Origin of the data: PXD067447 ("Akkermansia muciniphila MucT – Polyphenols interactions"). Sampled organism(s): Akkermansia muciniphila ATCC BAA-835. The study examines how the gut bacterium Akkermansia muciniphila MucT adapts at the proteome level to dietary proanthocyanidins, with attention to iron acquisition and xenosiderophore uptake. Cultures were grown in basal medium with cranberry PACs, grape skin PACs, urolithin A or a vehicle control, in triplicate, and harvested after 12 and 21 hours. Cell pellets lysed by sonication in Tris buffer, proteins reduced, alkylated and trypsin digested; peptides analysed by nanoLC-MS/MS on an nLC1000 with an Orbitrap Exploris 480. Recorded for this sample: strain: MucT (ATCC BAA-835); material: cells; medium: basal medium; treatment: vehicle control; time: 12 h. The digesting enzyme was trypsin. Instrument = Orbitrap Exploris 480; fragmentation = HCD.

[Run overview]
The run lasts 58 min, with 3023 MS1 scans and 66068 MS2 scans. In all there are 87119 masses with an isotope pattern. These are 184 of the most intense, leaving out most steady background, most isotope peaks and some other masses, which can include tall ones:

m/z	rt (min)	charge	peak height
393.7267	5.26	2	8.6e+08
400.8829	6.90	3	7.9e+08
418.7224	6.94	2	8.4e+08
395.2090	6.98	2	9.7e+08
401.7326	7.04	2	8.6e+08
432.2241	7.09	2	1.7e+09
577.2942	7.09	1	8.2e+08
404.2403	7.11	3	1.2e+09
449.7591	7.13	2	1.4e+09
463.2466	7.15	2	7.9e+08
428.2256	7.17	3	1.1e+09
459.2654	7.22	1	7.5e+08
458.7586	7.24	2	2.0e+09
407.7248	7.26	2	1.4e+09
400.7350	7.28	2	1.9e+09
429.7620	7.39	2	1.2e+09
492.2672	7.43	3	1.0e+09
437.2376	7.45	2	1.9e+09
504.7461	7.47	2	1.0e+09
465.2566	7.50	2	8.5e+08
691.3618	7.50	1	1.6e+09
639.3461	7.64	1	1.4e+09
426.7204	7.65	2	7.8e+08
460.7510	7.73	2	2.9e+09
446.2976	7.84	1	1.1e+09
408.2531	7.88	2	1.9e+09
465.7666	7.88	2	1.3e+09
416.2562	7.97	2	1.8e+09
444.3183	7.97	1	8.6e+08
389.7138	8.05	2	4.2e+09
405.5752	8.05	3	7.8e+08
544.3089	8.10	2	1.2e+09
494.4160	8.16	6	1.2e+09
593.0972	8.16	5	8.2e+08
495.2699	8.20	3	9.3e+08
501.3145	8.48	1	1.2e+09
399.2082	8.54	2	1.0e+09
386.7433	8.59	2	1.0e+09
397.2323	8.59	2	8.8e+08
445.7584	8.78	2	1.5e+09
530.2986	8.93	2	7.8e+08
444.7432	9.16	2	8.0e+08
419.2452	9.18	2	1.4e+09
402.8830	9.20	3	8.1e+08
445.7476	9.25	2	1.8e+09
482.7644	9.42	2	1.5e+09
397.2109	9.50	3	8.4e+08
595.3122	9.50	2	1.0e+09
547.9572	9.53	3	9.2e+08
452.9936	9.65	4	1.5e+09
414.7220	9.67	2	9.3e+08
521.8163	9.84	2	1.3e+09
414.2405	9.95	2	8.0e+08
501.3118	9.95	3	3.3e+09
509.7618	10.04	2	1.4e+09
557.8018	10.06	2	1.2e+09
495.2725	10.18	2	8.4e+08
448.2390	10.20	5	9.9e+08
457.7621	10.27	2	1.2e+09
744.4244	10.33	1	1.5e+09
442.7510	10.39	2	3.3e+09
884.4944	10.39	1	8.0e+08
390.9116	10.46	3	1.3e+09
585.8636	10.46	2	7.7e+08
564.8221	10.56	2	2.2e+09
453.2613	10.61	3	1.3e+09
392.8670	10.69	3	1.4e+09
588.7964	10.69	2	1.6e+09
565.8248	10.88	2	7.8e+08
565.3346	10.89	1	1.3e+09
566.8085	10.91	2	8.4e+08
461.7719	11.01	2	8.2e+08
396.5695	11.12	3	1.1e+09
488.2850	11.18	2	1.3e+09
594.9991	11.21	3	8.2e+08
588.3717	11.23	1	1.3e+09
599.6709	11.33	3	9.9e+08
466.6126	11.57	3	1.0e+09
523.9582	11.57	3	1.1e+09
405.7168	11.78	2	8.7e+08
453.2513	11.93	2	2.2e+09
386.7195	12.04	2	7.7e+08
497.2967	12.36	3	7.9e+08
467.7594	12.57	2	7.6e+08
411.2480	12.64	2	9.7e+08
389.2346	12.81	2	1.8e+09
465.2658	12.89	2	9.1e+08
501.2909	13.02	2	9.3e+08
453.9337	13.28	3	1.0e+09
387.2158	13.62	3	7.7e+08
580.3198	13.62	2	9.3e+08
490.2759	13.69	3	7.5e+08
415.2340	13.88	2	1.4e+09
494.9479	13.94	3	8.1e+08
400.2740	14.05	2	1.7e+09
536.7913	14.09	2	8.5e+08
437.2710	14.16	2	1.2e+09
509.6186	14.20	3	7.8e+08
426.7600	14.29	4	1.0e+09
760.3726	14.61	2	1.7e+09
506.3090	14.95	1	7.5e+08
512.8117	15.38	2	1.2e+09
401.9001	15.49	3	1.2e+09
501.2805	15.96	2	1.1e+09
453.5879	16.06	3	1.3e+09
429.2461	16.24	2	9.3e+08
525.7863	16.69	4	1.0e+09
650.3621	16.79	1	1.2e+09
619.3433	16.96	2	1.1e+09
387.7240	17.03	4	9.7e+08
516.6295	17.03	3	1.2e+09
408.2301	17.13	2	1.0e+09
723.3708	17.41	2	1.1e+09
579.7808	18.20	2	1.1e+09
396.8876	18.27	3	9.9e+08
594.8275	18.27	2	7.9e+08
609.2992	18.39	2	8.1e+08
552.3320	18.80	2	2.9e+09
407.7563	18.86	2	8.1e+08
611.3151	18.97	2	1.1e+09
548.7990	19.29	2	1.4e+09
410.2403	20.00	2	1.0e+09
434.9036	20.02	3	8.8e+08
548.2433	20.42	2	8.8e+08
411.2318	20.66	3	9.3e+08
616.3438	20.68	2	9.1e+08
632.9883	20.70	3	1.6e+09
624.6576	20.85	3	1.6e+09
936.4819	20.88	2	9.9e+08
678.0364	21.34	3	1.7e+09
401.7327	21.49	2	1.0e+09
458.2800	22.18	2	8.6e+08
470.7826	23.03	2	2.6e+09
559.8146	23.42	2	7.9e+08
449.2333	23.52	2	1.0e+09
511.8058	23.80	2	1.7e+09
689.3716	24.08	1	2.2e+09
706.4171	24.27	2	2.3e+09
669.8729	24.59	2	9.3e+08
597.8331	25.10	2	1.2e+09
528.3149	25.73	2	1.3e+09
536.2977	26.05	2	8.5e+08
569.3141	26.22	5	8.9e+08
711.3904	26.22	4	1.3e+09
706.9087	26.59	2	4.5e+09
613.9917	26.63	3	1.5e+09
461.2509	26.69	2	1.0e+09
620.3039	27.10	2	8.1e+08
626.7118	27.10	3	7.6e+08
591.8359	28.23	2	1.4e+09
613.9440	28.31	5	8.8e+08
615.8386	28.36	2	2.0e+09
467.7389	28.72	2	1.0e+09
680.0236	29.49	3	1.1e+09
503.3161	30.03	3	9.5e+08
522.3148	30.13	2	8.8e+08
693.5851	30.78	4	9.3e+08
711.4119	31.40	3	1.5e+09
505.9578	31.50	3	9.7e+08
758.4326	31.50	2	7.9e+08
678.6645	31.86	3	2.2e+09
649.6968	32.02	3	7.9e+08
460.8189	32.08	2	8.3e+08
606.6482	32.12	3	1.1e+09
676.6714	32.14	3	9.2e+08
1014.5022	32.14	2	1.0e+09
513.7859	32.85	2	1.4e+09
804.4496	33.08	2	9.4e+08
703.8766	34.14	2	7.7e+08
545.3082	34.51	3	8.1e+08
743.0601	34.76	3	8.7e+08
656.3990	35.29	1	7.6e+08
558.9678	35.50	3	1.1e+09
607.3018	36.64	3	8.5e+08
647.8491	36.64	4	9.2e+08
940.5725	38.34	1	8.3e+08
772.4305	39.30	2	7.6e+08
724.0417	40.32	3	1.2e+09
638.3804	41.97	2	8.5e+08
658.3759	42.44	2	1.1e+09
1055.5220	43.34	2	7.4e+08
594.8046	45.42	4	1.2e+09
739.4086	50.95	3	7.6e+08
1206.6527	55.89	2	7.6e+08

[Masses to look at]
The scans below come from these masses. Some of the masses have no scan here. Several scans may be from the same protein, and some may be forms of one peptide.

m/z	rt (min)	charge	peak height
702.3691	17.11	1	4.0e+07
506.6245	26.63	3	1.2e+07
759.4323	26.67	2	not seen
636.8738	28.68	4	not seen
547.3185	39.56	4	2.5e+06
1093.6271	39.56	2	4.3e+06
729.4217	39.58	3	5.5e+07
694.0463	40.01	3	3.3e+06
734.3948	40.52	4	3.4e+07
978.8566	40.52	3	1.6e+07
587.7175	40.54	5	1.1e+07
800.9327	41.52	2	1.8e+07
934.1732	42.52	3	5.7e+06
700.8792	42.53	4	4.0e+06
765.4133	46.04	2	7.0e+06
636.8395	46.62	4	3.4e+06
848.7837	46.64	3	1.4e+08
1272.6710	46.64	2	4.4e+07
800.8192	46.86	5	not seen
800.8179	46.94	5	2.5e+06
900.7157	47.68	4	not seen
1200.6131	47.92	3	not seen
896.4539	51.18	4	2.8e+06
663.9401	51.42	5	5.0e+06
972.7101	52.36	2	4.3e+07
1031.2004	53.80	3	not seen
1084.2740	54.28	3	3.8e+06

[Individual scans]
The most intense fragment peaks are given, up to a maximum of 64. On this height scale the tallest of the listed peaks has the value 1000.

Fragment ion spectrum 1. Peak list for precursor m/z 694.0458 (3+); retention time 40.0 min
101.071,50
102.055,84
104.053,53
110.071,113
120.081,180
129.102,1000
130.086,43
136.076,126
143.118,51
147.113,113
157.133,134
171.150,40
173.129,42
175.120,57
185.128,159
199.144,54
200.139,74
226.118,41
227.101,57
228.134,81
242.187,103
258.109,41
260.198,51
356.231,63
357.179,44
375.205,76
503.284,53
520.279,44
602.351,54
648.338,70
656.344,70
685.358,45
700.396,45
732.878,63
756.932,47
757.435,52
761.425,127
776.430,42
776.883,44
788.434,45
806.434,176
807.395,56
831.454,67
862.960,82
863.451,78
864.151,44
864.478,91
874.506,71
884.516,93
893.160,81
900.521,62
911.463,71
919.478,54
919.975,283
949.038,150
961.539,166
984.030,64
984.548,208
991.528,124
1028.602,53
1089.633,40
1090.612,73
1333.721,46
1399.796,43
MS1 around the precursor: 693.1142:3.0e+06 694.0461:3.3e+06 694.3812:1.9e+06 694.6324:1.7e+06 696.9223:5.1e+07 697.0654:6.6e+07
Labelled peaks: y1 +K = 147.11, y2 +I = 260.20, y4 +EM = 520.28, y5 +Q = 648.34, y6 +I = 761.43, y7 +I = 874.51, y8 +S = 961.54, y9 +K = 1089.63, y11 +ED = 1333.72, y12^2 +M = 732.88, y14^2 +LF = 862.96, y15^2 +N = 919.98, y16^2 +K = 984.03, b2 +LK = 242.19, b3 +N = 356.23, y1-H2O = 129.10, y1-NH3 = 130.09, y15-NH3^2 = 911.46, internal NLF = 375.21, imm Q = 101.07, imm E = 102.06, imm M = 104.05, imm F = 120.08
Assignment: LKNLFMEDKSIIQEMIK (confidence 0.99)
Protein: GreA/GreB family elongation factor (Amuc_0531, B2UNZ9)

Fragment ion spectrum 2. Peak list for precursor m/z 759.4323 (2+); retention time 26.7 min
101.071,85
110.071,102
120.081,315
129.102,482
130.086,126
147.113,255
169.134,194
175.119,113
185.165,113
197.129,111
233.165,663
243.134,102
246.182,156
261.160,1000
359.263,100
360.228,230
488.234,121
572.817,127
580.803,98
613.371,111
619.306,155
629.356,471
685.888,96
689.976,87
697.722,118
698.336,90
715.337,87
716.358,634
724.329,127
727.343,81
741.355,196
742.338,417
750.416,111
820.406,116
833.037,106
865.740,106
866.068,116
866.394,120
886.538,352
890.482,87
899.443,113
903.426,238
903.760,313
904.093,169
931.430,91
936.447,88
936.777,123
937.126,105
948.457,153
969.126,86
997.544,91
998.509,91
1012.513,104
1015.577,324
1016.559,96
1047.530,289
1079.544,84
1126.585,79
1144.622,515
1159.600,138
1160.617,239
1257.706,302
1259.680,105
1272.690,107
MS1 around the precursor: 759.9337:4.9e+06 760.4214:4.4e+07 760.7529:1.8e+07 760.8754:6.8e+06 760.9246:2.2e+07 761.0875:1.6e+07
Labelled peaks: y1 +K = 147.11, y2 +V = 246.18, y3 +L = 359.26, y8 = 886.54, y9 +E = 1015.58, y10 +E = 1144.62, y10^2 = 572.82, y11 +I = 1257.71, y11^2 = 629.36, b2 +FL = 261.16, b10 = 1159.60, b11 +L = 1272.69, y1-H2O = 129.10, y1-NH3 = 130.09, a2 = 233.17, internal IE = 243.13, imm Q = 101.07, imm F = 120.08
Assignment: FLIEEGQDKVLVK (confidence 0.99)
Protein: GreA/GreB family elongation factor (Amuc_0531, B2UNZ9)
Likely interfering peptide: IFVIVQDDKDLSK, 2+, precursor 760.43. Ions: b3 = 360.23, y7 = 820.41, y9 = 1047.53, y10 = 1160.62, y11 = 1259.68

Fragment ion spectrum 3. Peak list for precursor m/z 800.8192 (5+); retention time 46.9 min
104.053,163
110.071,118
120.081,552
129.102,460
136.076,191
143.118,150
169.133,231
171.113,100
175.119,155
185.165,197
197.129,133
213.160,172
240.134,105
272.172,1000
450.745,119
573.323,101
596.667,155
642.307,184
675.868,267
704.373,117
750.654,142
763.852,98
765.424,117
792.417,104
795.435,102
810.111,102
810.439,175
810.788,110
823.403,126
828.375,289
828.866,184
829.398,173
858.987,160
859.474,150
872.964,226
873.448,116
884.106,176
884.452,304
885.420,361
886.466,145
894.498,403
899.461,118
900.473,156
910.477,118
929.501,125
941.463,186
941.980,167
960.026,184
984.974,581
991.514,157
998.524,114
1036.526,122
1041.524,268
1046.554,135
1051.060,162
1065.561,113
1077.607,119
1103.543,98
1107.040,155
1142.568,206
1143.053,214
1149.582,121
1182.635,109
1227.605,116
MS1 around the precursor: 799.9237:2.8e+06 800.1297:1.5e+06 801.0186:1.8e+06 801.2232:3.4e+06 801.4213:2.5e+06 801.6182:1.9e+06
Labelled peaks: y1 +R = 175.12, y8 = 900.47, y8^2 = 450.75, y11^2 +HMD = 642.31, y13^2 +QD = 763.85, y14^2 +E = 828.38, y16^2 +LI = 941.46, y17^2 +S = 984.97, y18^2 +L = 1041.52, y19^2 +M = 1107.04, y20^2 +A = 1142.57, y22^2 +GI = 1227.61, y24^3 +PV = 884.11, b7 = 823.40, b12^2 = 675.87, b16^2 = 858.99, b17^2 +A = 894.50, b17^3 = 596.67, b18^2 +M = 960.03, b14-NH3^2 = 765.42, b20-H2O^2 = 1051.06, internal GL-CO = 143.12, internal PV-CO = 169.13, internal GL = 171.11, internal PV = 197.13, imm M = 104.05, imm H = 110.07, imm F = 120.08
Assignment: QRHDASKPLFGLPVGIAMLSLIEQDHMDGGPNRMLR (confidence 0.90)
Protein: GreA/GreB family elongation factor (Amuc_0531, B2UNZ9)

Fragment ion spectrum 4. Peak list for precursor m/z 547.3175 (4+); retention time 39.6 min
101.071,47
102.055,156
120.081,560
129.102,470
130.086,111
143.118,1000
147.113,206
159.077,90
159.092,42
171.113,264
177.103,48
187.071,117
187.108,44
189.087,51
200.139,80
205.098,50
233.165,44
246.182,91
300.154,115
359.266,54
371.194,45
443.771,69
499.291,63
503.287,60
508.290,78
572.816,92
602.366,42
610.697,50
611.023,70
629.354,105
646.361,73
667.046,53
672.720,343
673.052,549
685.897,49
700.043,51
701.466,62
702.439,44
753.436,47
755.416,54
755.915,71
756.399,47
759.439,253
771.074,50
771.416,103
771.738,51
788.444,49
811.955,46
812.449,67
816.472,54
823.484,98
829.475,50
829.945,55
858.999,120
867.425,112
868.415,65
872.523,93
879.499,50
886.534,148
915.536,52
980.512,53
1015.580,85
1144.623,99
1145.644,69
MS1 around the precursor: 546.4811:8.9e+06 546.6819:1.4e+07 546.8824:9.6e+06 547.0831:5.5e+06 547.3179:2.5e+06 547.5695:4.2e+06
Relative to scan 2, the neutral mass is about 668.39 Da heavier. The peaks in common include scan 2's y1, y2, y3, y8, y9, y10, y10^2 and y11^2.
Labelled peaks: y1 +K = 147.11, y2 +V = 246.18, y3 +L = 359.27, y6 +DKV = 701.47, y8 +GQ = 886.53, y8^2 = 443.77, y9 +E = 1015.58, y9^2 = 508.29, y10 +E = 1144.62, y10^2 = 572.82, y11^2 +I = 629.35, y12^2 +L = 685.90, y13^2 +F = 759.44, y14^2 +K = 823.48, y15^2 +A = 859.00, y16^2 +I = 915.54, y16^3 = 610.70, y18^3 +GE = 672.72, b2 +AV = 171.11, b8 = 816.47, y1-H2O = 129.10, y1-NH3 = 130.09, y9-H2O^2 = 499.29, a2 = 143.12, a3 = 200.14, internal GE-CO = 159.08, internal GE = 187.07, internal GEI = 300.15, internal GEIA = 371.19, internal FLIE = 503.29, imm Q = 101.07, imm E = 102.06, imm F = 120.08, y18^3 13C = 673.05
Assignment: AVGEIAKFLIEEGQDKVLVK (confidence 0.99)
Protein: GreA/GreB family elongation factor (Amuc_0531, B2UNZ9)

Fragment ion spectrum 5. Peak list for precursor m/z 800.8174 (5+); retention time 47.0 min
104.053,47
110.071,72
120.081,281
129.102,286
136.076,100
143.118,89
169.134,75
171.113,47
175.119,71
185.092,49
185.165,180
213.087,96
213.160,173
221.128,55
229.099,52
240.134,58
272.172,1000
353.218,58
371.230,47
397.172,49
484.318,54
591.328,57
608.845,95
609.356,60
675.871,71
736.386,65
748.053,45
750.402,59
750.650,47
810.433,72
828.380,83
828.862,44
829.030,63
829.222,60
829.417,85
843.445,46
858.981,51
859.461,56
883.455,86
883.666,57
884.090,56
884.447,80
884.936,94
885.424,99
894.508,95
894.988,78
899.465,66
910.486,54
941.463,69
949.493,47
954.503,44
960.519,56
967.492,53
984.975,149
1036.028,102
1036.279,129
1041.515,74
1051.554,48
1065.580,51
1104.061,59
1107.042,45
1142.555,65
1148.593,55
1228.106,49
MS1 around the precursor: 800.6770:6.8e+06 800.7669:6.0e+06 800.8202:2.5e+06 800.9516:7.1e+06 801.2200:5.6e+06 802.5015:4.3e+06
Same precursor as scan 3 and at about the same time. Shared peaks include scan 3's b17^2, y1, y14^2, y16^2, y17^2, y18^2, y19^2 and y20^2.
Labelled peaks: y1 +R = 175.12, y14^2 = 828.38, y16^2 +LI = 941.46, y17^2 +S = 984.98, y18^2 +L = 1041.52, y19^2 +M = 1107.04, y20^2 +A = 1142.56, b12^2 = 675.87, b16^2 = 858.98, b17^2 +A = 894.51, y8-NH3 = 883.46, b20-NH3^2 = 1051.55, imm M = 104.05, imm H = 110.07, imm F = 120.08
Assignment: QRHDASKPLFGLPVGIAMLSLIEQDHMDGGPNRMLR (confidence 0.90)
Protein: GreA/GreB family elongation factor (Amuc_0531, B2UNZ9)

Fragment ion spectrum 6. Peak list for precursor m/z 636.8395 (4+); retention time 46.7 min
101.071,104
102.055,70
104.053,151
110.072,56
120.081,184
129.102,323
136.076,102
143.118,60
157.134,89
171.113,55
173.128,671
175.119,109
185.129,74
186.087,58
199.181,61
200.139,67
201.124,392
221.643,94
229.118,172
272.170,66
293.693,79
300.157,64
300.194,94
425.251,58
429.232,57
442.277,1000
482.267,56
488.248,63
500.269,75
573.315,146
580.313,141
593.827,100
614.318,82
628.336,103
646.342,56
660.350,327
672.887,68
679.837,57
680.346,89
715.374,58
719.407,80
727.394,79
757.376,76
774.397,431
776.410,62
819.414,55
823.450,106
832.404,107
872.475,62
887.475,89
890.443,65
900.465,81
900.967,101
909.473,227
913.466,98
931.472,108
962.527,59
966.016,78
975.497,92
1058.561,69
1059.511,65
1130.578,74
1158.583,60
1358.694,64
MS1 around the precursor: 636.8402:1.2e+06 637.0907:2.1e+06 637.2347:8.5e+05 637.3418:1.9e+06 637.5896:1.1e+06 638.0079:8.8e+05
Labelled peaks: y1 +R = 175.12, y4 +PAV = 442.28, y4^2 = 221.64, y5 +M = 573.32, y6 +S = 660.35, y7 +N = 774.40, y8 +L = 887.48, y11^2 +AEV = 593.83, y15^2 = 823.45, y17^2 +GD = 909.47, y18^2 +I = 966.02, y20^2 +AN = 1058.56, b2 +SI = 201.12, b3 +V = 300.19, b4 +E = 429.23, b5 +A = 500.27, b6 +N = 614.32, b7 +I = 727.39, b13 = 1358.69, b14^2 +A = 715.37, y4-NH3 = 425.25, y7-NH3 = 757.38, y17-H2O^2 = 900.47, y17-NH3^2 = 900.97, b5-H2O = 482.27, a2 = 173.13, internal IG-CO = 143.12, internal IG = 171.11, internal AN = 186.09, internal VE = 229.12, internal VEA = 300.16, imm E = 102.06, imm M = 104.05, imm F = 120.08
Assignment: SIVEANIGDVGRFAEVLNSMPAVR (confidence 0.99)
Protein: GreA/GreB family elongation factor (Amuc_0531, B2UNZ9)

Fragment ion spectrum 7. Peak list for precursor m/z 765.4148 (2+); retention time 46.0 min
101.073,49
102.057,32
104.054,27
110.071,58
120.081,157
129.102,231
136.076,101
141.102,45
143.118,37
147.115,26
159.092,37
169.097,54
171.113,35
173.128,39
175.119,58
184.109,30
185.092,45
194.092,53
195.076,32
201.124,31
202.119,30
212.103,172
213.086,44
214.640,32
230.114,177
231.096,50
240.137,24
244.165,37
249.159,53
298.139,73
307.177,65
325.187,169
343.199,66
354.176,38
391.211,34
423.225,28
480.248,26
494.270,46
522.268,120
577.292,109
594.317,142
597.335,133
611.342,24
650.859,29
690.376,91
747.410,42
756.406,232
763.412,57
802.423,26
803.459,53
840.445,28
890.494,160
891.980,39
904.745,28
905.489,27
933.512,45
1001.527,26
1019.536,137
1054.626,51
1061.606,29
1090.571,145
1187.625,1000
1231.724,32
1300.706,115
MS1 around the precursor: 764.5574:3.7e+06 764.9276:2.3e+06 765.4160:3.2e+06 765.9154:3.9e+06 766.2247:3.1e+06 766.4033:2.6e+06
Labelled peaks: y1 +R = 175.12, y3 +IC = 391.21, y4 +W = 577.29, y5 +I = 690.38, y6 +L = 803.46, y7 +S = 890.49, y8 +E = 1019.54, y9 +A = 1090.57, y10 +P = 1187.63, y10^2 = 594.32, y11 +L = 1300.71, y11^2 = 650.86, b2 +QT = 230.11, b3 +L = 343.20, b8 = 840.45, y8-H2O = 1001.53, b2-H2O = 212.10, b2-NH3 = 213.09, b3-H2O = 325.19, b4-NH3 = 423.23, a1 = 101.07, a2 = 202.12, precursor-H2O^2 = 756.41, internal PA-CO = 141.10, internal PA = 169.10, internal SL-CO = 173.13, internal SL = 201.12, internal PAE = 298.14, internal PAESLI = 611.34, imm E = 102.06, imm W = 159.09
Assignment: QTLPAESLIWICR (confidence 0.99)
Protein: GreA/GreB family elongation factor (Amuc_0531, B2UNZ9)

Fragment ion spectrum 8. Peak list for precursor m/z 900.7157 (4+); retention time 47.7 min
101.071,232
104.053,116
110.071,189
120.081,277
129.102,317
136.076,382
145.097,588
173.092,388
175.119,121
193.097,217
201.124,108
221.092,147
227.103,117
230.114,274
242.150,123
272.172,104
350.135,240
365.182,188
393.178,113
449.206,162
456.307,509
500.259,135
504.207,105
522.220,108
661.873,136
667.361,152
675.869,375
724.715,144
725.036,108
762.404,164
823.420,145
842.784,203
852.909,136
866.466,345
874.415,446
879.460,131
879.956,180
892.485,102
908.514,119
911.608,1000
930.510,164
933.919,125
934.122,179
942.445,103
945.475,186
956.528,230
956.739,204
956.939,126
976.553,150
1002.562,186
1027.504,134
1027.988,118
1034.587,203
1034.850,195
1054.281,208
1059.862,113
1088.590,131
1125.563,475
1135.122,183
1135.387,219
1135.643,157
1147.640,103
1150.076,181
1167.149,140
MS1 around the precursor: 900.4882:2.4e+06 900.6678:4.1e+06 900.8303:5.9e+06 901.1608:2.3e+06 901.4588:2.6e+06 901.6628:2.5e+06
Compared with scan 5, the neutral mass is about 400.22 Da lighter. The peaks in common include scan 5's b12^2 and y1. Moved by the same mass, divided by the ion's charge: that scan's y20^2 to 942.45 (y17^2 here).
Labelled peaks: y1 +R = 175.12, y5 = 500.26, y17^2 = 942.45, y19^2 +GI = 1027.50, y21^2 +PV = 1125.56, b7 = 823.42, b12^2 = 675.87, b12-NH3^2 = 667.36, a1 = 101.07, imm M = 104.05, imm H = 110.07, imm F = 120.08
Assignment: QRHDASKPLFGLPVGIAMLSLIEQDHMDGGPNR (confidence 0.60); or something unlisted (confidence 0.40)
Protein: GreA/GreB family elongation factor (Amuc_0531, B2UNZ9), if the peptide is right

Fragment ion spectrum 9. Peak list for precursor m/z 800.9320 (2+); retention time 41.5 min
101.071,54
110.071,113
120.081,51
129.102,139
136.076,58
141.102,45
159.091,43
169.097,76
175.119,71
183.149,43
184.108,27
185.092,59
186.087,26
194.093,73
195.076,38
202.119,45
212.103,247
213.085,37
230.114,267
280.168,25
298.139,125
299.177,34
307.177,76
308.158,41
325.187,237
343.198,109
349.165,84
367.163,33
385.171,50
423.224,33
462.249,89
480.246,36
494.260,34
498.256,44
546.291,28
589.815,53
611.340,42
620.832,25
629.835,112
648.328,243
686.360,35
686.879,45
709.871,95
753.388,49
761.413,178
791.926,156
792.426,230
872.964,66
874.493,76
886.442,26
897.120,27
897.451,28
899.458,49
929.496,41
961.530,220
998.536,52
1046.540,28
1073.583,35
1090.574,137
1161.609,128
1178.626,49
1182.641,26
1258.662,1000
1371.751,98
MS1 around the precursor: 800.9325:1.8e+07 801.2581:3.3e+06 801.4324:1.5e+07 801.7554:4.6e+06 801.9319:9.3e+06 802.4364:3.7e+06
Relative to scan 7, this peptide measures about 71.03 Da heavier. The peaks in common include that scan's b2, b3 and y1. Moved by the same mass: scan 7's y3 to 462.25, y4 to 648.33, y5 to 761.41, y6 to 874.49, y7 to 961.53.
Labelled peaks: y1 +R = 175.12, y2 +C(pam) = 349.17, y3 +I = 462.25, y4 +W = 648.33, y5 +I = 761.41, y6 +L = 874.49, y7 +S = 961.53, y8 +E = 1090.57, y9 +A = 1161.61, y10 +P = 1258.66, y10^2 = 629.84, y11 +L = 1371.75, b2 +QT = 230.11, b3 +L = 343.20, y10-H2O^2 = 620.83, b2-H2O = 212.10, b2-NH3 = 213.09, b3-H2O = 325.19, b4-NH3 = 423.22, b5-NH3 = 494.26, a1 = 101.07, a2 = 202.12, precursor-H2O^2 = 791.93, internal PA-CO = 141.10, internal PA = 169.10, internal PAE = 298.14, internal PAES = 385.17, internal PAESL = 498.26, internal PAESLI = 611.34, imm W = 159.09, precursor-H2O^2 13C = 792.43
Assignment: QTLPAESLIWIC(pam)R (confidence 0.90)
Protein: GreA/GreB family elongation factor (Amuc_0531, B2UNZ9)

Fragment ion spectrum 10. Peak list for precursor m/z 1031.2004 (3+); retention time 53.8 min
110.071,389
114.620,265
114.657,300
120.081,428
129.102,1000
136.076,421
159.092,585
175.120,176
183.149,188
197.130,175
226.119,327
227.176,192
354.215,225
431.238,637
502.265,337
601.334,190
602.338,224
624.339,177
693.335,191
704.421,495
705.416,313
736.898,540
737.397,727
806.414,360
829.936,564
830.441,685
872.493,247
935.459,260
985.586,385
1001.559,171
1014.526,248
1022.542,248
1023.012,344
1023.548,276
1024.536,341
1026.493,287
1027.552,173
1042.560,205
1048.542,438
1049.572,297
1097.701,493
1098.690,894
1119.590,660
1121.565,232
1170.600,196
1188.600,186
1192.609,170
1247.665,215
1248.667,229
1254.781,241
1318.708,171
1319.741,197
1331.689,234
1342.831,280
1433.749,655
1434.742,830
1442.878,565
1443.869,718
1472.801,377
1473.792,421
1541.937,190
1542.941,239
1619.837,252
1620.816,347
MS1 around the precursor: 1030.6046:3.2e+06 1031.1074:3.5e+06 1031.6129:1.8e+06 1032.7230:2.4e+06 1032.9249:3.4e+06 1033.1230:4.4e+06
Labelled peaks: y1 +R = 175.12, y5 = 431.24, y7 +FD = 693.34, y8 +L = 806.41, y9 +E = 935.46, y10 +L = 1048.54, y11 +A = 1119.59, y12 +K = 1247.67, y12^2 = 624.34, y14 +PQ = 1472.80, y14^2 = 736.90, y15^2 +W = 829.94, b6 = 704.42, b8 +PA = 872.49, b9 +I = 985.59, b12 +FGE = 1318.71, b13 +D = 1433.75, b14 +W = 1619.84, b18^2 = 1022.54, b2-NH3^2 = 120.08, internal PQK = 354.22, imm Y = 136.08, imm W = 159.09, y14^2 13C = 737.40, y15^2 13C = 830.44, y12 13C = 1248.67, b13 13C = 1434.74, y14 13C = 1473.79
Assignment: RVYATLPAIFGEDWPQKALELFDAGGAR (confidence 0.90)
Protein: GreA/GreB family elongation factor (Amuc_0531, B2UNZ9)

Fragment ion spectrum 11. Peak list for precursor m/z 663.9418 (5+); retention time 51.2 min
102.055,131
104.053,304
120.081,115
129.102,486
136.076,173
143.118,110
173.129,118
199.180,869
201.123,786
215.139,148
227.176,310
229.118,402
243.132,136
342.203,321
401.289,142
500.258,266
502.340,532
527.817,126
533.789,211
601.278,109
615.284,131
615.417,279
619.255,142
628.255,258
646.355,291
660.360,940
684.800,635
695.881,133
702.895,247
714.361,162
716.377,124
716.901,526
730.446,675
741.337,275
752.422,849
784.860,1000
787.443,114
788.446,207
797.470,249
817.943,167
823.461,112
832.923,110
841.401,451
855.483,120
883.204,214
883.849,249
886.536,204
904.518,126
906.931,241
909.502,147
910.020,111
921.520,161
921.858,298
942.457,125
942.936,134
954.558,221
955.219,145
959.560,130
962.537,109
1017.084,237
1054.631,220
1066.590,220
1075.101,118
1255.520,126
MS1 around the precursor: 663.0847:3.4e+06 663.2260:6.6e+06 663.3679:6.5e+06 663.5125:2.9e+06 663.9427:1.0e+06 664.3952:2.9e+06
Labelled peaks: y5 = 500.26, y6 +D = 615.28, y11 = 1255.52, y11^2 = 628.26, y12^2 +I = 684.80, y13^2 +L = 741.34, y14^2 +S = 784.86, y15^2 +L = 841.40, y16^2 +M = 906.93, y17^2 +A = 942.46, b10^2 = 533.79, b13^2 +PVG = 660.36, b14^2 +I = 716.90, b15^2 +A = 752.42, b16^2 +M = 817.94, y11-H2O^2 = 619.26, b18-NH3^2 = 909.50, imm E = 102.06, imm M = 104.05, imm F = 120.08
Assignment: HDASKPLFGLPVGIAMLSLIEQDHMDGGPNR (confidence 0.90)
Protein: GreA/GreB family elongation factor (Amuc_0531, B2UNZ9)

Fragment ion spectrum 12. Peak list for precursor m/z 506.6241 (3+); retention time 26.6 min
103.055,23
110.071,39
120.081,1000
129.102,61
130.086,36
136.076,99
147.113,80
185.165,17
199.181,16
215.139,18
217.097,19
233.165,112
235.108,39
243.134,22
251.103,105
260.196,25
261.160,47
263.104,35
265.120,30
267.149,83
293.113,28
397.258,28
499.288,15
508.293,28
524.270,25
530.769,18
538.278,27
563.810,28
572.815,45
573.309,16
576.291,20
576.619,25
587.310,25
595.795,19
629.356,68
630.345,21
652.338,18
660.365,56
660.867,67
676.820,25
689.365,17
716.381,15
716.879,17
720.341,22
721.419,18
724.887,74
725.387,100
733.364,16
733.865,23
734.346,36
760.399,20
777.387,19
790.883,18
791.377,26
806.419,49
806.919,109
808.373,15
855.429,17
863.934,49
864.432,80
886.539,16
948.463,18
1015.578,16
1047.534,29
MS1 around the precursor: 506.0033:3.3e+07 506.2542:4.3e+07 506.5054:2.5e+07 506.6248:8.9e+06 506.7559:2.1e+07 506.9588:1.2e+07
Same neutral mass as scan 2, in a different charge state and at about the same time. Shared peaks include scan 2's b2, y1, y8, y9, y10^2 and y11^2.
Labelled peaks: y1 +K = 147.11, y8 = 886.54, y9 +E = 1015.58, y9^2 = 508.29, y10^2 +E = 572.82, y11^2 +I = 629.36, b2 +FL = 261.16, b9^2 = 530.77, y1-H2O = 129.10, y1-NH3 = 130.09, y9-H2O^2 = 499.29, y10-H2O^2 = 563.81, a2 = 233.17, internal IE-CO = 215.14, internal IE = 243.13, imm F = 120.08
Assignment: FLIEEGQDKVLVK (confidence 0.99)
Protein: GreA/GreB family elongation factor (Amuc_0531, B2UNZ9)

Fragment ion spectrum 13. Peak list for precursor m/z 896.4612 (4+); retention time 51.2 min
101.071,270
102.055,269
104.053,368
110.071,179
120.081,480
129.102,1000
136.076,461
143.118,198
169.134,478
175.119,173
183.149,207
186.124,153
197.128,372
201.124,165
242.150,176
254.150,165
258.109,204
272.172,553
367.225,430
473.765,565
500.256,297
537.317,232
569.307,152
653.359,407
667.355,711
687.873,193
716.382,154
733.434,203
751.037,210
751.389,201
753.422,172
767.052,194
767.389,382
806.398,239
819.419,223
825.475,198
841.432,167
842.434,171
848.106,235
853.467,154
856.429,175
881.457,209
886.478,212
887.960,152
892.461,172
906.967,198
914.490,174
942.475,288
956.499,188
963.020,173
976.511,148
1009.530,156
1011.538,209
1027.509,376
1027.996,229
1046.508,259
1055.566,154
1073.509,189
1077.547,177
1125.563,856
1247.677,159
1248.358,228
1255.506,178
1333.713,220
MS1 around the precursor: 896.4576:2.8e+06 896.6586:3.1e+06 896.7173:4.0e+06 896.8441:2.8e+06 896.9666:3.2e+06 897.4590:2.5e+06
Labelled peaks: y1 +R = 175.12, y5 = 500.26, y11 = 1255.51, y19^2 = 1027.51, y21^2 +PV = 1125.56, y24^3 +FGL = 856.43, b7 = 806.40, b12 = 1333.71, b12^2 = 667.36, internal GIA = 242.15, internal PVG = 254.15, imm Q = 101.07, imm E = 102.06, imm M = 104.05, imm H = 110.07, imm F = 120.08
Assignment: Q(-nh3)RHDASKPLFGLPVGIAMLSLIEQDHMDGGPNR (confidence 0.30); or something unlisted (confidence 0.70)
Protein: GreA/GreB family elongation factor (Amuc_0531, B2UNZ9), if the peptide is right

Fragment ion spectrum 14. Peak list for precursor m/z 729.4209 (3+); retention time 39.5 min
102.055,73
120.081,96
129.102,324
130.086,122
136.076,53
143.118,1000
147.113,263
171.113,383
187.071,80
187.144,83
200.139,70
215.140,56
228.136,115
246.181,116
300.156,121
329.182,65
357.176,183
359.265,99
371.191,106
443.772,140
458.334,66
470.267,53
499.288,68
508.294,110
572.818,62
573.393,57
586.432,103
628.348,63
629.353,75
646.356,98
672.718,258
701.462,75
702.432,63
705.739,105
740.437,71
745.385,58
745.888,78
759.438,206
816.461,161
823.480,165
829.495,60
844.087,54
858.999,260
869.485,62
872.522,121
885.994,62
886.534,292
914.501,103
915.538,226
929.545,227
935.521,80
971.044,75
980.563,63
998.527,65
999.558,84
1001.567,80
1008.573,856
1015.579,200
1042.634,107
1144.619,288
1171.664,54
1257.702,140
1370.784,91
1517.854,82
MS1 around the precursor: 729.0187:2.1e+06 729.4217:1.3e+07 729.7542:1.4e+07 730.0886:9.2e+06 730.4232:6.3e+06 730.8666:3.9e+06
Same neutral mass as scan 4, in a different charge state and at about the same time. Shared peaks include scan 4's y10, y10^2, y11^2, y13^2, y14^2, y15^2, y16^2 and y18^3.
Labelled peaks: y1 +K = 147.11, y2 +V = 246.18, y3 +L = 359.27, y4 +V = 458.33, y5 +K = 586.43, y6 +D = 701.46, y8 +GQ = 886.53, y8^2 = 443.77, y9 +E = 1015.58, y9^2 = 508.29, y10 +E = 1144.62, y10^2 = 572.82, y11 +I = 1257.70, y11^2 = 629.35, y12 +L = 1370.78, y13 +F = 1517.85, y13^2 = 759.44, y14^2 +K = 823.48, y15^2 +A = 859.00, y16^2 +I = 915.54, y18^2 +GE = 1008.57, y18^3 = 672.72, y19^3 +V = 705.74, b2 +AV = 171.11, b3 +G = 228.14, b4 +E = 357.18, b5 +I = 470.27, b8 +AKF = 816.46, b9 +L = 929.55, b10 +I = 1042.63, b11 +E = 1171.66, b17^2 = 914.50, b18^2 +L = 971.04, y1-H2O = 129.10, y1-NH3 = 130.09, y9-H2O^2 = 499.29, y18-H2O^2 = 999.56, a2 = 143.12, a3 = 200.14, a4 = 329.18, internal GE = 187.07, internal GEI = 300.16, internal GEIA = 371.19, imm E = 102.06, imm F = 120.08
Assignment: AVGEIAKFLIEEGQDKVLVK (confidence 0.99)
Protein: GreA/GreB family elongation factor (Amuc_0531, B2UNZ9)

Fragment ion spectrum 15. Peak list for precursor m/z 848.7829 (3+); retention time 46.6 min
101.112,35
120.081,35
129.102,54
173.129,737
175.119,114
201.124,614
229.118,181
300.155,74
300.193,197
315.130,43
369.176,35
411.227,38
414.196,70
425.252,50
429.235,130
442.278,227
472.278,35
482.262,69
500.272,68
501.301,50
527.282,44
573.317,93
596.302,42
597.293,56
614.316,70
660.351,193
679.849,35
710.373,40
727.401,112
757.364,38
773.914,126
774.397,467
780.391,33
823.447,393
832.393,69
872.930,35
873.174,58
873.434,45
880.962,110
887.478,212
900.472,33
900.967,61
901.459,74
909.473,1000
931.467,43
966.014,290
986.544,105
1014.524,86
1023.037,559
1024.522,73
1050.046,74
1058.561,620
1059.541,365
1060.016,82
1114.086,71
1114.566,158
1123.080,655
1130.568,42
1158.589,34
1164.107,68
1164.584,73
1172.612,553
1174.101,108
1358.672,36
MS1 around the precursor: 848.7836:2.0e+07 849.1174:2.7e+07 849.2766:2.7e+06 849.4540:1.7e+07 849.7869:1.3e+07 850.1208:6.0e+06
The same neutral mass as scan 6, in a different charge state and at about the same time. The peaks in common include scan 6's y5, y6, y7, y8, y15^2, y17^2, y18^2 and y20^2.
Labelled peaks: y1 +R = 175.12, y4 +PAV = 442.28, y5 +M = 573.32, y6 +S = 660.35, y7 +N = 774.40, y8 +L = 887.48, y9 +V = 986.54, y14^2 = 773.91, y15^2 +V = 823.45, y16^2 +D = 880.96, y17^2 +G = 909.47, y18^2 +I = 966.01, y19^2 +N = 1023.04, y20^2 +A = 1058.56, y21^2 +E = 1123.08, y22^2 +V = 1172.61, b2 +SI = 201.12, b3 +V = 300.19, b4 +E = 429.24, b5 +A = 500.27, b6 +N = 614.32, b7 +I = 727.40, y4-NH3 = 425.25, y7-NH3 = 757.36, y17-H2O^2 = 900.47, y17-NH3^2 = 900.97, y19-NH3^2 = 1014.52, y20-NH3^2 = 1050.05, y21-NH3^2 = 1114.57, y22-NH3^2 = 1164.11, b4-H2O = 411.23, b5-H2O = 482.26, b6-H2O = 596.30, b6-NH3 = 597.29, b7-NH3 = 710.37, a2 = 173.13, a5 = 472.28, internal VE = 229.12, internal VEA = 300.16, internal EAN = 315.13, imm F = 120.08
Assignment: SIVEANIGDVGRFAEVLNSMPAVR (confidence 0.99)
Protein: GreA/GreB family elongation factor (Amuc_0531, B2UNZ9)

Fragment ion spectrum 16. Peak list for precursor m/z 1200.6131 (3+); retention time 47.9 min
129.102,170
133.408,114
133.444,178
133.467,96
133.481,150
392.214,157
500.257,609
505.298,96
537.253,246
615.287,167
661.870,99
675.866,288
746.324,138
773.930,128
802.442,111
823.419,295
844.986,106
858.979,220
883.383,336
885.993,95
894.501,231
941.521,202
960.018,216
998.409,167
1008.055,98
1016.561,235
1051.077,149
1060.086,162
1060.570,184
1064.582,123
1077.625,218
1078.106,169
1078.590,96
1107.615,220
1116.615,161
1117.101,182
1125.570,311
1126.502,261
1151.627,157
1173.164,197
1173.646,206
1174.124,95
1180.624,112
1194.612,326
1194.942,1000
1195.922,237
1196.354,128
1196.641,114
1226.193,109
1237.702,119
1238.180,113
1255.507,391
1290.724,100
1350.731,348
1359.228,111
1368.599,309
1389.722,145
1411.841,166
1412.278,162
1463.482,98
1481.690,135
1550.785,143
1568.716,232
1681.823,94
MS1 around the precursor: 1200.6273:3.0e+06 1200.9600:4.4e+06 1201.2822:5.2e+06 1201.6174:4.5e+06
Relative to scan 11, the neutral mass is about 284.14 Da heavier. The peaks in common include that scan's y5, y6 and y11. Moved by the same mass, divided by the ion's charge: that scan's b10^2 to 675.87 (b12^2 here), b13^2 to 802.44 (b15^2 here), b14^2 to 858.98 (b16^2 here), b15^2 to 894.50 (b17^2 here), b16^2 to 960.02 (b18^2 here).
Labelled peaks: y5 = 500.26, y6 +D = 615.29, y7 +M = 746.32, y8 +H = 883.38, y9 +D = 998.41, y11 +EQ = 1255.51, y12 +I = 1368.60, y13 +L = 1481.69, y14 +S = 1568.72, y15 +L = 1681.82, y21^2 = 1125.57, b4 = 537.25, b7 +ASK = 823.42, b10 +PLF = 1180.62, b12 +GL = 1350.73, b12^2 = 675.87, b14^2 +PV = 773.93, b15^2 +G = 802.44, b16^2 +I = 858.98, b17^2 +A = 894.50, b18^2 +M = 960.02, b19^2 +L = 1016.56, b20^2 +S = 1060.09, b21^2 +L = 1116.62, b22^2 +I = 1173.16, b23^2 +E = 1237.70, b25^2 +QD = 1359.23, b28^2 +HMD = 1550.79, b17-NH3^2 = 885.99, b19-NH3^2 = 1008.06, b20-H2O^2 = 1051.08, b21-H2O^2 = 1107.62, precursor-H2O^3 = 1194.61, precursor-NH3^3 = 1194.94
Assignment: QRHDASKPLFGLPVGIAMLSLIEQDHMDGGPNR (confidence 0.98)
Protein: GreA/GreB family elongation factor (Amuc_0531, B2UNZ9)

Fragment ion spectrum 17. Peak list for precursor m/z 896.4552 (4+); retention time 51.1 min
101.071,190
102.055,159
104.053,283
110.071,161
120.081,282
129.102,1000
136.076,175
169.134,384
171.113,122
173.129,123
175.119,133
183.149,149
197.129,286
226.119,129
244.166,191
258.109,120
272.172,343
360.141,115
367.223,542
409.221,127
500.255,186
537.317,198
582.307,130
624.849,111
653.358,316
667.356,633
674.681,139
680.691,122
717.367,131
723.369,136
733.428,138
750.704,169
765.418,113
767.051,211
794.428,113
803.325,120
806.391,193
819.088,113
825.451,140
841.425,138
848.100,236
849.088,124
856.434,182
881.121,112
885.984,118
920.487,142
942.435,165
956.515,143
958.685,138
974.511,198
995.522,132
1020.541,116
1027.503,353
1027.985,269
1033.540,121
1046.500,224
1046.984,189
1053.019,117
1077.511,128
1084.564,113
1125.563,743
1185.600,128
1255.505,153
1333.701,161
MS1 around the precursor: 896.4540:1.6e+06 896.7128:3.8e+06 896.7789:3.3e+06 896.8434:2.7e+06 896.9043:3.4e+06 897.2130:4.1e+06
Compared with scan 16, the neutral mass is about 17.03 Da lighter. Shared peaks include scan 16's y5, y11 and y21^2. Shifted by that mass, divided by the ion's charge: that scan's b7 to 806.39, b12 to 1333.70, b12^2 to 667.36, b14^2 to 765.42, b17^2 to 885.98.
Labelled peaks: y1 +R = 175.12, y5 = 500.26, y11 = 1255.51, y17^2 = 942.44, y19^2 +GI = 1027.50, y21^2 +PV = 1125.56, y21^3 = 750.70, y24^3 +FGL = 856.43, b7 = 806.39, b10^2 +PLF = 582.31, b12 +GL = 1333.70, b12^2 = 667.36, b14^2 +PV = 765.42, b17^2 +GIA = 885.98, imm Q = 101.07, imm E = 102.06, imm M = 104.05, imm H = 110.07, imm F = 120.08
Assignment: (pyro)-QRHDASKPLFGLPVGIAMLSLIEQDHMDGGPNR (confidence 0.90)
Protein: GreA/GreB family elongation factor (Amuc_0531, B2UNZ9)

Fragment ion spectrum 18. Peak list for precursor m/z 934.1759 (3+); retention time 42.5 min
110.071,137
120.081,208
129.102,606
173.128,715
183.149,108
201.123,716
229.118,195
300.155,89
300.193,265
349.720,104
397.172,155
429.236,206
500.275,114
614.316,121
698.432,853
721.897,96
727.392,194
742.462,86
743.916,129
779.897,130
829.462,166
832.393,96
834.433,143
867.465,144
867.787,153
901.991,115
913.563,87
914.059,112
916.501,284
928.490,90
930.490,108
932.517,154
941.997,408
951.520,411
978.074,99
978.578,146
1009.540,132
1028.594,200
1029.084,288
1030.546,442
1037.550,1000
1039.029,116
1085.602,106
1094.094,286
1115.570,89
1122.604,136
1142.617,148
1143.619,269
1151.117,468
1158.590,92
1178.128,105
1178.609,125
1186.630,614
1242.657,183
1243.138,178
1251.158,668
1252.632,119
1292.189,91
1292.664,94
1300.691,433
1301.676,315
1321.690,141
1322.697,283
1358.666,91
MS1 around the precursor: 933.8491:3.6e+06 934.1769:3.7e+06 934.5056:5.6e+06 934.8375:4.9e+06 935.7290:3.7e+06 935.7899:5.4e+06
Compared with scan 6, the neutral mass is about 256.18 Da heavier. Recurring here: that scan's b2, b3, b4, b5, b6 and b7. Shifted by that mass, divided by the ion's charge: scan 6's y15^2 to 951.52 (y17^2 here), y17^2 to 1037.55 (y19^2 here), y18^2 to 1094.09 (y20^2 here), y20^2 to 1186.63 (y22^2 here).
Labelled peaks: y6 = 698.43, y6^2 = 349.72, y7 +M = 829.46, y8 +S = 916.50, y9 +N = 1030.55, y10 +L = 1143.62, y13^2 +AEV = 721.90, y16^2 +GRF = 901.99, y17^2 +V = 951.52, y19^2 +GD = 1037.55, y20^2 +I = 1094.09, y21^2 +N = 1151.12, y22^2 +A = 1186.63, y23^2 +E = 1251.16, y23^3 = 834.43, y24^2 +V = 1300.69, y24^3 = 867.47, b2 +SI = 201.12, b3 +V = 300.19, b4 +E = 429.24, b5 +A = 500.28, b6 +N = 614.32, b7 +I = 727.39, b15^2 = 779.90, y1-H2O = 129.10, y21-NH3^2 = 1142.62, y22-NH3^2 = 1178.13, y23-NH3^2 = 1242.66, y24-NH3^2 = 1292.19, a2 = 173.13, precursor-NH3^3 = 928.49, internal VE = 229.12, internal VEA = 300.16, imm F = 120.08
Assignment: SIVEANIGDVGRFAEVLNSMPAVRQK (confidence 0.90)
Protein: GreA/GreB family elongation factor (Amuc_0531, B2UNZ9)

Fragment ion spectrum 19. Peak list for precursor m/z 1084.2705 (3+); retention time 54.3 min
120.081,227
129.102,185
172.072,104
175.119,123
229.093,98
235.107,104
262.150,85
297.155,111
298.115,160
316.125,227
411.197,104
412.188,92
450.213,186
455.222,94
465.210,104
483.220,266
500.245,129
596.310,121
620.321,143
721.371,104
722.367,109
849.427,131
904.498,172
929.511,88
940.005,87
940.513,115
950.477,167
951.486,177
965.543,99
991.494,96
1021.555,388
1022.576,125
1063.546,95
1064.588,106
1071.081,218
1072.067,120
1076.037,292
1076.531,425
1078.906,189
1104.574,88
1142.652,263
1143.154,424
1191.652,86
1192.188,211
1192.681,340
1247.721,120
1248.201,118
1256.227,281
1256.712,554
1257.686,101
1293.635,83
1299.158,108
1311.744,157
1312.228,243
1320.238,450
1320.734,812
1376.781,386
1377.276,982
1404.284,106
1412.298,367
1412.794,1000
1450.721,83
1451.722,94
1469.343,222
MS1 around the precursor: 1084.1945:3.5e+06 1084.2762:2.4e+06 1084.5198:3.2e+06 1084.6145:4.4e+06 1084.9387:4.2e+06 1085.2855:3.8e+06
Labelled peaks: b2 +NG = 172.07, b3 +G = 229.09, b4 +S = 316.13, b6 +LA = 500.25, y1-H2O = 129.10, b4-H2O = 298.12, b5-H2O = 411.20, b5-NH3 = 412.19, b6-NH3 = 483.22, b7-NH3 = 596.31, b10-NH3 = 951.49, b11-NH3 = 1064.59
Assignment: NGGSLALQQVLELAVLRDDLIASLKNTEAAK (confidence 0.60); or something unlisted (confidence 0.40)
Protein: GreA/GreB family elongation factor (Amuc_0531, B2UNZ9), if the peptide is right
Likely interfering peptide: AAVTADEIAETAQFFSFGTNDLTQTGLGMSR, 3+, precursor 1083.85. Ions: y1 = 175.12, y2 = 262.15, y4 = 450.21, y6 = 620.32, y7 = 721.37, y8 = 849.43, y9 = 950.48

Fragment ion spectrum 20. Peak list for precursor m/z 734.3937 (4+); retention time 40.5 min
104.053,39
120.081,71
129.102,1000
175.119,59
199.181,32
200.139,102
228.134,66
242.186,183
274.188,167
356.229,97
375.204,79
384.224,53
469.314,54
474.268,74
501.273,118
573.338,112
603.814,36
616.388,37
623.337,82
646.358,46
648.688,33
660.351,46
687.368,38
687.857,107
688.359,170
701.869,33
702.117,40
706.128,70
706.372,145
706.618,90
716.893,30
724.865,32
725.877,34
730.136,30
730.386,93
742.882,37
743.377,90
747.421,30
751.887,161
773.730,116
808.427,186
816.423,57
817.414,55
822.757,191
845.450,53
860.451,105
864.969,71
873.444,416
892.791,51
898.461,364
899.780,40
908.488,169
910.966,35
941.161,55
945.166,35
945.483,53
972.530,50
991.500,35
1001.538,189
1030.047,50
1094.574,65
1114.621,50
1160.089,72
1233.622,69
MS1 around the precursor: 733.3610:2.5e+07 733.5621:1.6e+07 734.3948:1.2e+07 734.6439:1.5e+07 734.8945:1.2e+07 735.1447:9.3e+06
Against scan 1, the neutral mass is about 854.43 Da heavier. The peaks in common include that scan's b2 and b3. Shifted by that mass, divided by the ion's charge: scan 1's y1 to 1001.54 (y9 here), y2 to 1114.62 (y10 here), y12^2 to 1160.09 (y20^2 here).
Labelled peaks: y1 +R = 175.12, y2 +V = 274.19, y4 +AE = 474.27, y5 +V = 573.34, y6 +D = 688.36, y7 +Q = 816.42, y8 +G = 873.44, y9 +K = 1001.54, y9^2 = 501.27, y10 +I = 1114.62, y11^2 +M = 623.34, y12^2 +E = 687.86, y13^2 +Q = 751.89, y14^2 +I = 808.43, y15^2 +I = 864.97, y16^2 +S = 908.49, y17^2 +K = 972.53, y17^3 = 648.69, y18^2 +D = 1030.05, y19^2 +E = 1094.57, y20^2 +M = 1160.09, y20^3 = 773.73, y21^2 +F = 1233.62, y21^3 = 822.76, y22^3 +L = 860.45, y23^3 +N = 898.46, y24^3 +K = 941.16, b2 +LK = 242.19, b3 +N = 356.23, b4 +L = 469.31, b5 +F = 616.39, b6 +M = 747.42, b8 +ED = 991.50, b10^2 +KS = 603.81, b11^2 +I = 660.35, b12^2 +I = 716.89, b14^2 +QE = 845.45, b15^2 +M = 910.97, y13-H2O^2 = 742.88, y13-NH3^2 = 743.38, precursor-NH3^4 = 730.14, internal NL-CO = 200.14, internal NL = 228.13, internal NLF = 375.20, imm M = 104.05, imm F = 120.08, precursor-NH3^4 13C = 730.39
Assignment: LKNLFMEDKSIIQEMIKGQDVAEVR (confidence 0.99)
Protein: GreA/GreB family elongation factor (Amuc_0531, B2UNZ9)

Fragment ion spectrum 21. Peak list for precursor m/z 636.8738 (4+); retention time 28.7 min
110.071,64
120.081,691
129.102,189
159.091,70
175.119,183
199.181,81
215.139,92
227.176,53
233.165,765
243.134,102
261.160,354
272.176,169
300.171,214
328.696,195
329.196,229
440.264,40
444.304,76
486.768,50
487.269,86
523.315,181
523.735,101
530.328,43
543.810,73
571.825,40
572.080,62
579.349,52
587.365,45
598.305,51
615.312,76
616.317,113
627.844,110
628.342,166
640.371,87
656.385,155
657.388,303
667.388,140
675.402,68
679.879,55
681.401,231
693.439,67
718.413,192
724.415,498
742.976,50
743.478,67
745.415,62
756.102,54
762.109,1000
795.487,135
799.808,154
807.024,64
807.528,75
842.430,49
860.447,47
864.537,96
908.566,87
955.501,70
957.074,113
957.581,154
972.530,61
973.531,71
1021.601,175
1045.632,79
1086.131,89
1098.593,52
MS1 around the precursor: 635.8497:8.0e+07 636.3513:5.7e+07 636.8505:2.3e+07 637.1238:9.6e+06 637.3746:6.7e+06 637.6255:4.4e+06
Compared with scan 12, this peptide measures about 1026.62 Da heavier. Shared peaks include that scan's b2. Moved by the same mass, divided by the ion's charge: that scan's y9^2 to 1021.60 (y17^2 here), y10^2 to 1086.13 (y18^2 here).
Labelled peaks: y1 +R = 175.12, y4 +ELL = 530.33, y5 +H = 667.39, y6 +K = 795.49, y7 +L = 908.57, y8 +H = 1045.63, y8^2 = 523.32, y9^2 +K = 587.37, y11^2 +LV = 693.44, y12^2 +V = 742.98, y13^2 +K = 807.02, y14^2 +D = 864.54, y16^2 +GQ = 957.07, y17^2 +E = 1021.60, y17^3 = 681.40, y18^2 +E = 1086.13, y18^3 = 724.42, y19^3 +I = 762.11, y20^3 +L = 799.81, b2 +FL = 261.16, b11-H2O^2 = 627.84, b11-NH3^2 = 628.34, a2 = 233.17, internal LI-CO = 199.18, internal IE-CO = 215.14, internal LI = 227.18, internal IE = 243.13, imm H = 110.07, imm F = 120.08, y12^2 13C = 743.48, y13^2 13C = 807.53, y16^2 13C = 957.58
Assignment: FLIEEGQDKVLVKHLKHELLR (confidence 0.99)
Protein: GreA/GreB family elongation factor (Amuc_0531, B2UNZ9)

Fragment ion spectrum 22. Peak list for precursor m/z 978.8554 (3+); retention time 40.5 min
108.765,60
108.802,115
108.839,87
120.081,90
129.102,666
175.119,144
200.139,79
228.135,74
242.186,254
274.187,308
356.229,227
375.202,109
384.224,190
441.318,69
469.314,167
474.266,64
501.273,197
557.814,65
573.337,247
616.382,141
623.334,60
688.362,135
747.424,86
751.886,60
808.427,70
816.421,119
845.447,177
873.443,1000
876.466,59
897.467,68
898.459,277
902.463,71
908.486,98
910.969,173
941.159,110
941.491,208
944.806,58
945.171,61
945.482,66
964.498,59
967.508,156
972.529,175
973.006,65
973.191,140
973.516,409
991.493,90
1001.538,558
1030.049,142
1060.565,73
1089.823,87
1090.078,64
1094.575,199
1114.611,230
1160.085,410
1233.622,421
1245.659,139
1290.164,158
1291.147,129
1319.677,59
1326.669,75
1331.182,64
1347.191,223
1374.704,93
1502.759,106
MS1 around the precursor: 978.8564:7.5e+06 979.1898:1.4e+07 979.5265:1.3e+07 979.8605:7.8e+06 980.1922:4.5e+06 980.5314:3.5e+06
Same neutral mass as scan 20, in a different charge state and at about the same time. The peaks in common include that scan's y16^2, y17^2, y18^2, y19^2, y20^2, y21^2, y23^3 and y24^3.
Labelled peaks: y1 +R = 175.12, y2 +V = 274.19, y4 +AE = 474.27, y5 +V = 573.34, y6 +D = 688.36, y7 +Q = 816.42, y8 +G = 873.44, y9 +K = 1001.54, y9^2 = 501.27, y10^2 +I = 557.81, y11 +M = 1245.66, y11^2 = 623.33, y12 +E = 1374.70, y13 +Q = 1502.76, y13^2 = 751.89, y14^2 +I = 808.43, y16^2 +SI = 908.49, y17^2 +K = 972.53, y18^2 +D = 1030.05, y19^2 +E = 1094.58, y20^2 +M = 1160.09, y21^2 +F = 1233.62, y22^2 +L = 1290.16, y23^2 +N = 1347.19, y23^3 = 898.46, y24^3 +K = 941.16, b2 +LK = 242.19, b3 +N = 356.23, b4 +L = 469.31, b5 +F = 616.38, b6 +M = 747.42, b7 +E = 876.47, b8 +D = 991.49, b14^2 = 845.45, b15^2 +M = 910.97, b16^2 +I = 967.51, b23^2 = 1331.18, b15-NH3^2 = 902.46, a4 = 441.32, internal NL-CO = 200.14, internal NL = 228.14, internal NLF = 375.20, imm F = 120.08, y24^3 13C = 941.49
Assignment: LKNLFMEDKSIIQEMIKGQDVAEVR (confidence 0.99)
Protein: GreA/GreB family elongation factor (Amuc_0531, B2UNZ9)

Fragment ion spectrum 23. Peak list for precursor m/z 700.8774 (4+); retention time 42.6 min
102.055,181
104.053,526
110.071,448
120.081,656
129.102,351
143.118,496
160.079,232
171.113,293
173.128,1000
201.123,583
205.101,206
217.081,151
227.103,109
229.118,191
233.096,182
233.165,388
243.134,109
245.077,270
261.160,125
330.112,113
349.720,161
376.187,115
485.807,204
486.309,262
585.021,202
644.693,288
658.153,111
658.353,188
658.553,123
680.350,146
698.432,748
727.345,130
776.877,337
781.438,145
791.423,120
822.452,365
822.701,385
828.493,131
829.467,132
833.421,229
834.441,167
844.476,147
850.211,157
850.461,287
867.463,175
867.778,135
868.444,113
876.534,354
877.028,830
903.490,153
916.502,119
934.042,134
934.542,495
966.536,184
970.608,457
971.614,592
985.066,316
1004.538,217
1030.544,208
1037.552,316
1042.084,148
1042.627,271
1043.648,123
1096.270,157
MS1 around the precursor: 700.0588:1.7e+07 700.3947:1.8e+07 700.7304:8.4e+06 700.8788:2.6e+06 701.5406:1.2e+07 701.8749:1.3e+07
Same neutral mass as scan 18, at another charge and at about the same time. Shared peaks include that scan's y6, y6^2, y7, y8, y9, y19^2, y23^3 and y24^3.
Labelled peaks: y6 = 698.43, y6^2 = 349.72, y7 +M = 829.47, y8 +S = 916.50, y9 +N = 1030.54, y19^2 = 1037.55, y22^3 +ANI = 791.42, y23^3 +E = 834.44, y24^3 +V = 867.46, b2 +SI = 201.12, y1-H2O = 129.10, a2 = 173.13, imm E = 102.06, imm M = 104.05, imm F = 120.08
Assignment: SIVEANIGDVGRFAEVLNSMPAVRQK (confidence 0.90)
Protein: GreA/GreB family elongation factor (Amuc_0531, B2UNZ9)

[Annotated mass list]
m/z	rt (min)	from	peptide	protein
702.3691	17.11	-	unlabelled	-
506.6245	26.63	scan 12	FLIEEGQDKVLVK	GreA/GreB family elongation factor (B2UNZ9)
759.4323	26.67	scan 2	FLIEEGQDKVLVK	GreA/GreB family elongation factor (B2UNZ9)
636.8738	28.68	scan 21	FLIEEGQDKVLVKHLKHELLR	GreA/GreB family elongation factor (B2UNZ9)
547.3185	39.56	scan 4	AVGEIAKFLIEEGQDKVLVK	GreA/GreB family elongation factor (B2UNZ9)
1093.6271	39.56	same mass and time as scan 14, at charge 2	AVGEIAKFLIEEGQDKVLVK	GreA/GreB family elongation factor (B2UNZ9)
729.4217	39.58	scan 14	AVGEIAKFLIEEGQDKVLVK	GreA/GreB family elongation factor (B2UNZ9)
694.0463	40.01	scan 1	LKNLFMEDKSIIQEMIK	GreA/GreB family elongation factor (B2UNZ9)
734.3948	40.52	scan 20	LKNLFMEDKSIIQEMIKGQDVAEVR	GreA/GreB family elongation factor (B2UNZ9)
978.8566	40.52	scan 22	LKNLFMEDKSIIQEMIKGQDVAEVR	GreA/GreB family elongation factor (B2UNZ9)
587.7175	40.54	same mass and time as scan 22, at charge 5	LKNLFMEDKSIIQEMIKGQDVAEVR	GreA/GreB family elongation factor (B2UNZ9)
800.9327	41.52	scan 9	QTLPAESLIWIC(pam)R	GreA/GreB family elongation factor (B2UNZ9)
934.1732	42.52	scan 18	SIVEANIGDVGRFAEVLNSMPAVRQK	GreA/GreB family elongation factor (B2UNZ9)
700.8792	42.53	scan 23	SIVEANIGDVGRFAEVLNSMPAVRQK	GreA/GreB family elongation factor (B2UNZ9)
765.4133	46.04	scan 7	QTLPAESLIWICR	GreA/GreB family elongation factor (B2UNZ9)
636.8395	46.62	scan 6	SIVEANIGDVGRFAEVLNSMPAVR	GreA/GreB family elongation factor (B2UNZ9)
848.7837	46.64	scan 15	SIVEANIGDVGRFAEVLNSMPAVR	GreA/GreB family elongation factor (B2UNZ9)
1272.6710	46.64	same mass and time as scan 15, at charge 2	SIVEANIGDVGRFAEVLNSMPAVR	GreA/GreB family elongation factor (B2UNZ9)
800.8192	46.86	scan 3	QRHDASKPLFGLPVGIAMLSLIEQDHMDGGPNRMLR	GreA/GreB family elongation factor (B2UNZ9)
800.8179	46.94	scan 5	QRHDASKPLFGLPVGIAMLSLIEQDHMDGGPNRMLR	GreA/GreB family elongation factor (B2UNZ9)
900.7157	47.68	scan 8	QRHDASKPLFGLPVGIAMLSLIEQDHMDGGPNR (uncertain)	GreA/GreB family elongation factor (B2UNZ9), if the peptide is right
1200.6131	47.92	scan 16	QRHDASKPLFGLPVGIAMLSLIEQDHMDGGPNR	GreA/GreB family elongation factor (B2UNZ9)
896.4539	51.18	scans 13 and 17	(pyro)-QRHDASKPLFGLPVGIAMLSLIEQDHMDGGPNR	GreA/GreB family elongation factor (B2UNZ9)
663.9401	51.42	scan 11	HDASKPLFGLPVGIAMLSLIEQDHMDGGPNR	GreA/GreB family elongation factor (B2UNZ9)
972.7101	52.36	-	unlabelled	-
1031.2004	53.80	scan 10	RVYATLPAIFGEDWPQKALELFDAGGAR	GreA/GreB family elongation factor (B2UNZ9)
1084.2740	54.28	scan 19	NGGSLALQQVLELAVLRDDLIASLKNTEAAK (uncertain)	GreA/GreB family elongation factor (B2UNZ9), if the peptide is right

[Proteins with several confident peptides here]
- Scans 1, 2, 3, 4, 5, 6, 7, 9, 10, 11, 12, 14, 15, 16, 17, 18, 20, 21, 22 and 23: 12 peptides of GreA/GreB family elongation factor (Amuc_0531, B2UNZ9). These scans cover residues 255-410 of its 615 residues. Scans 8, 13 and 19 may belong here too.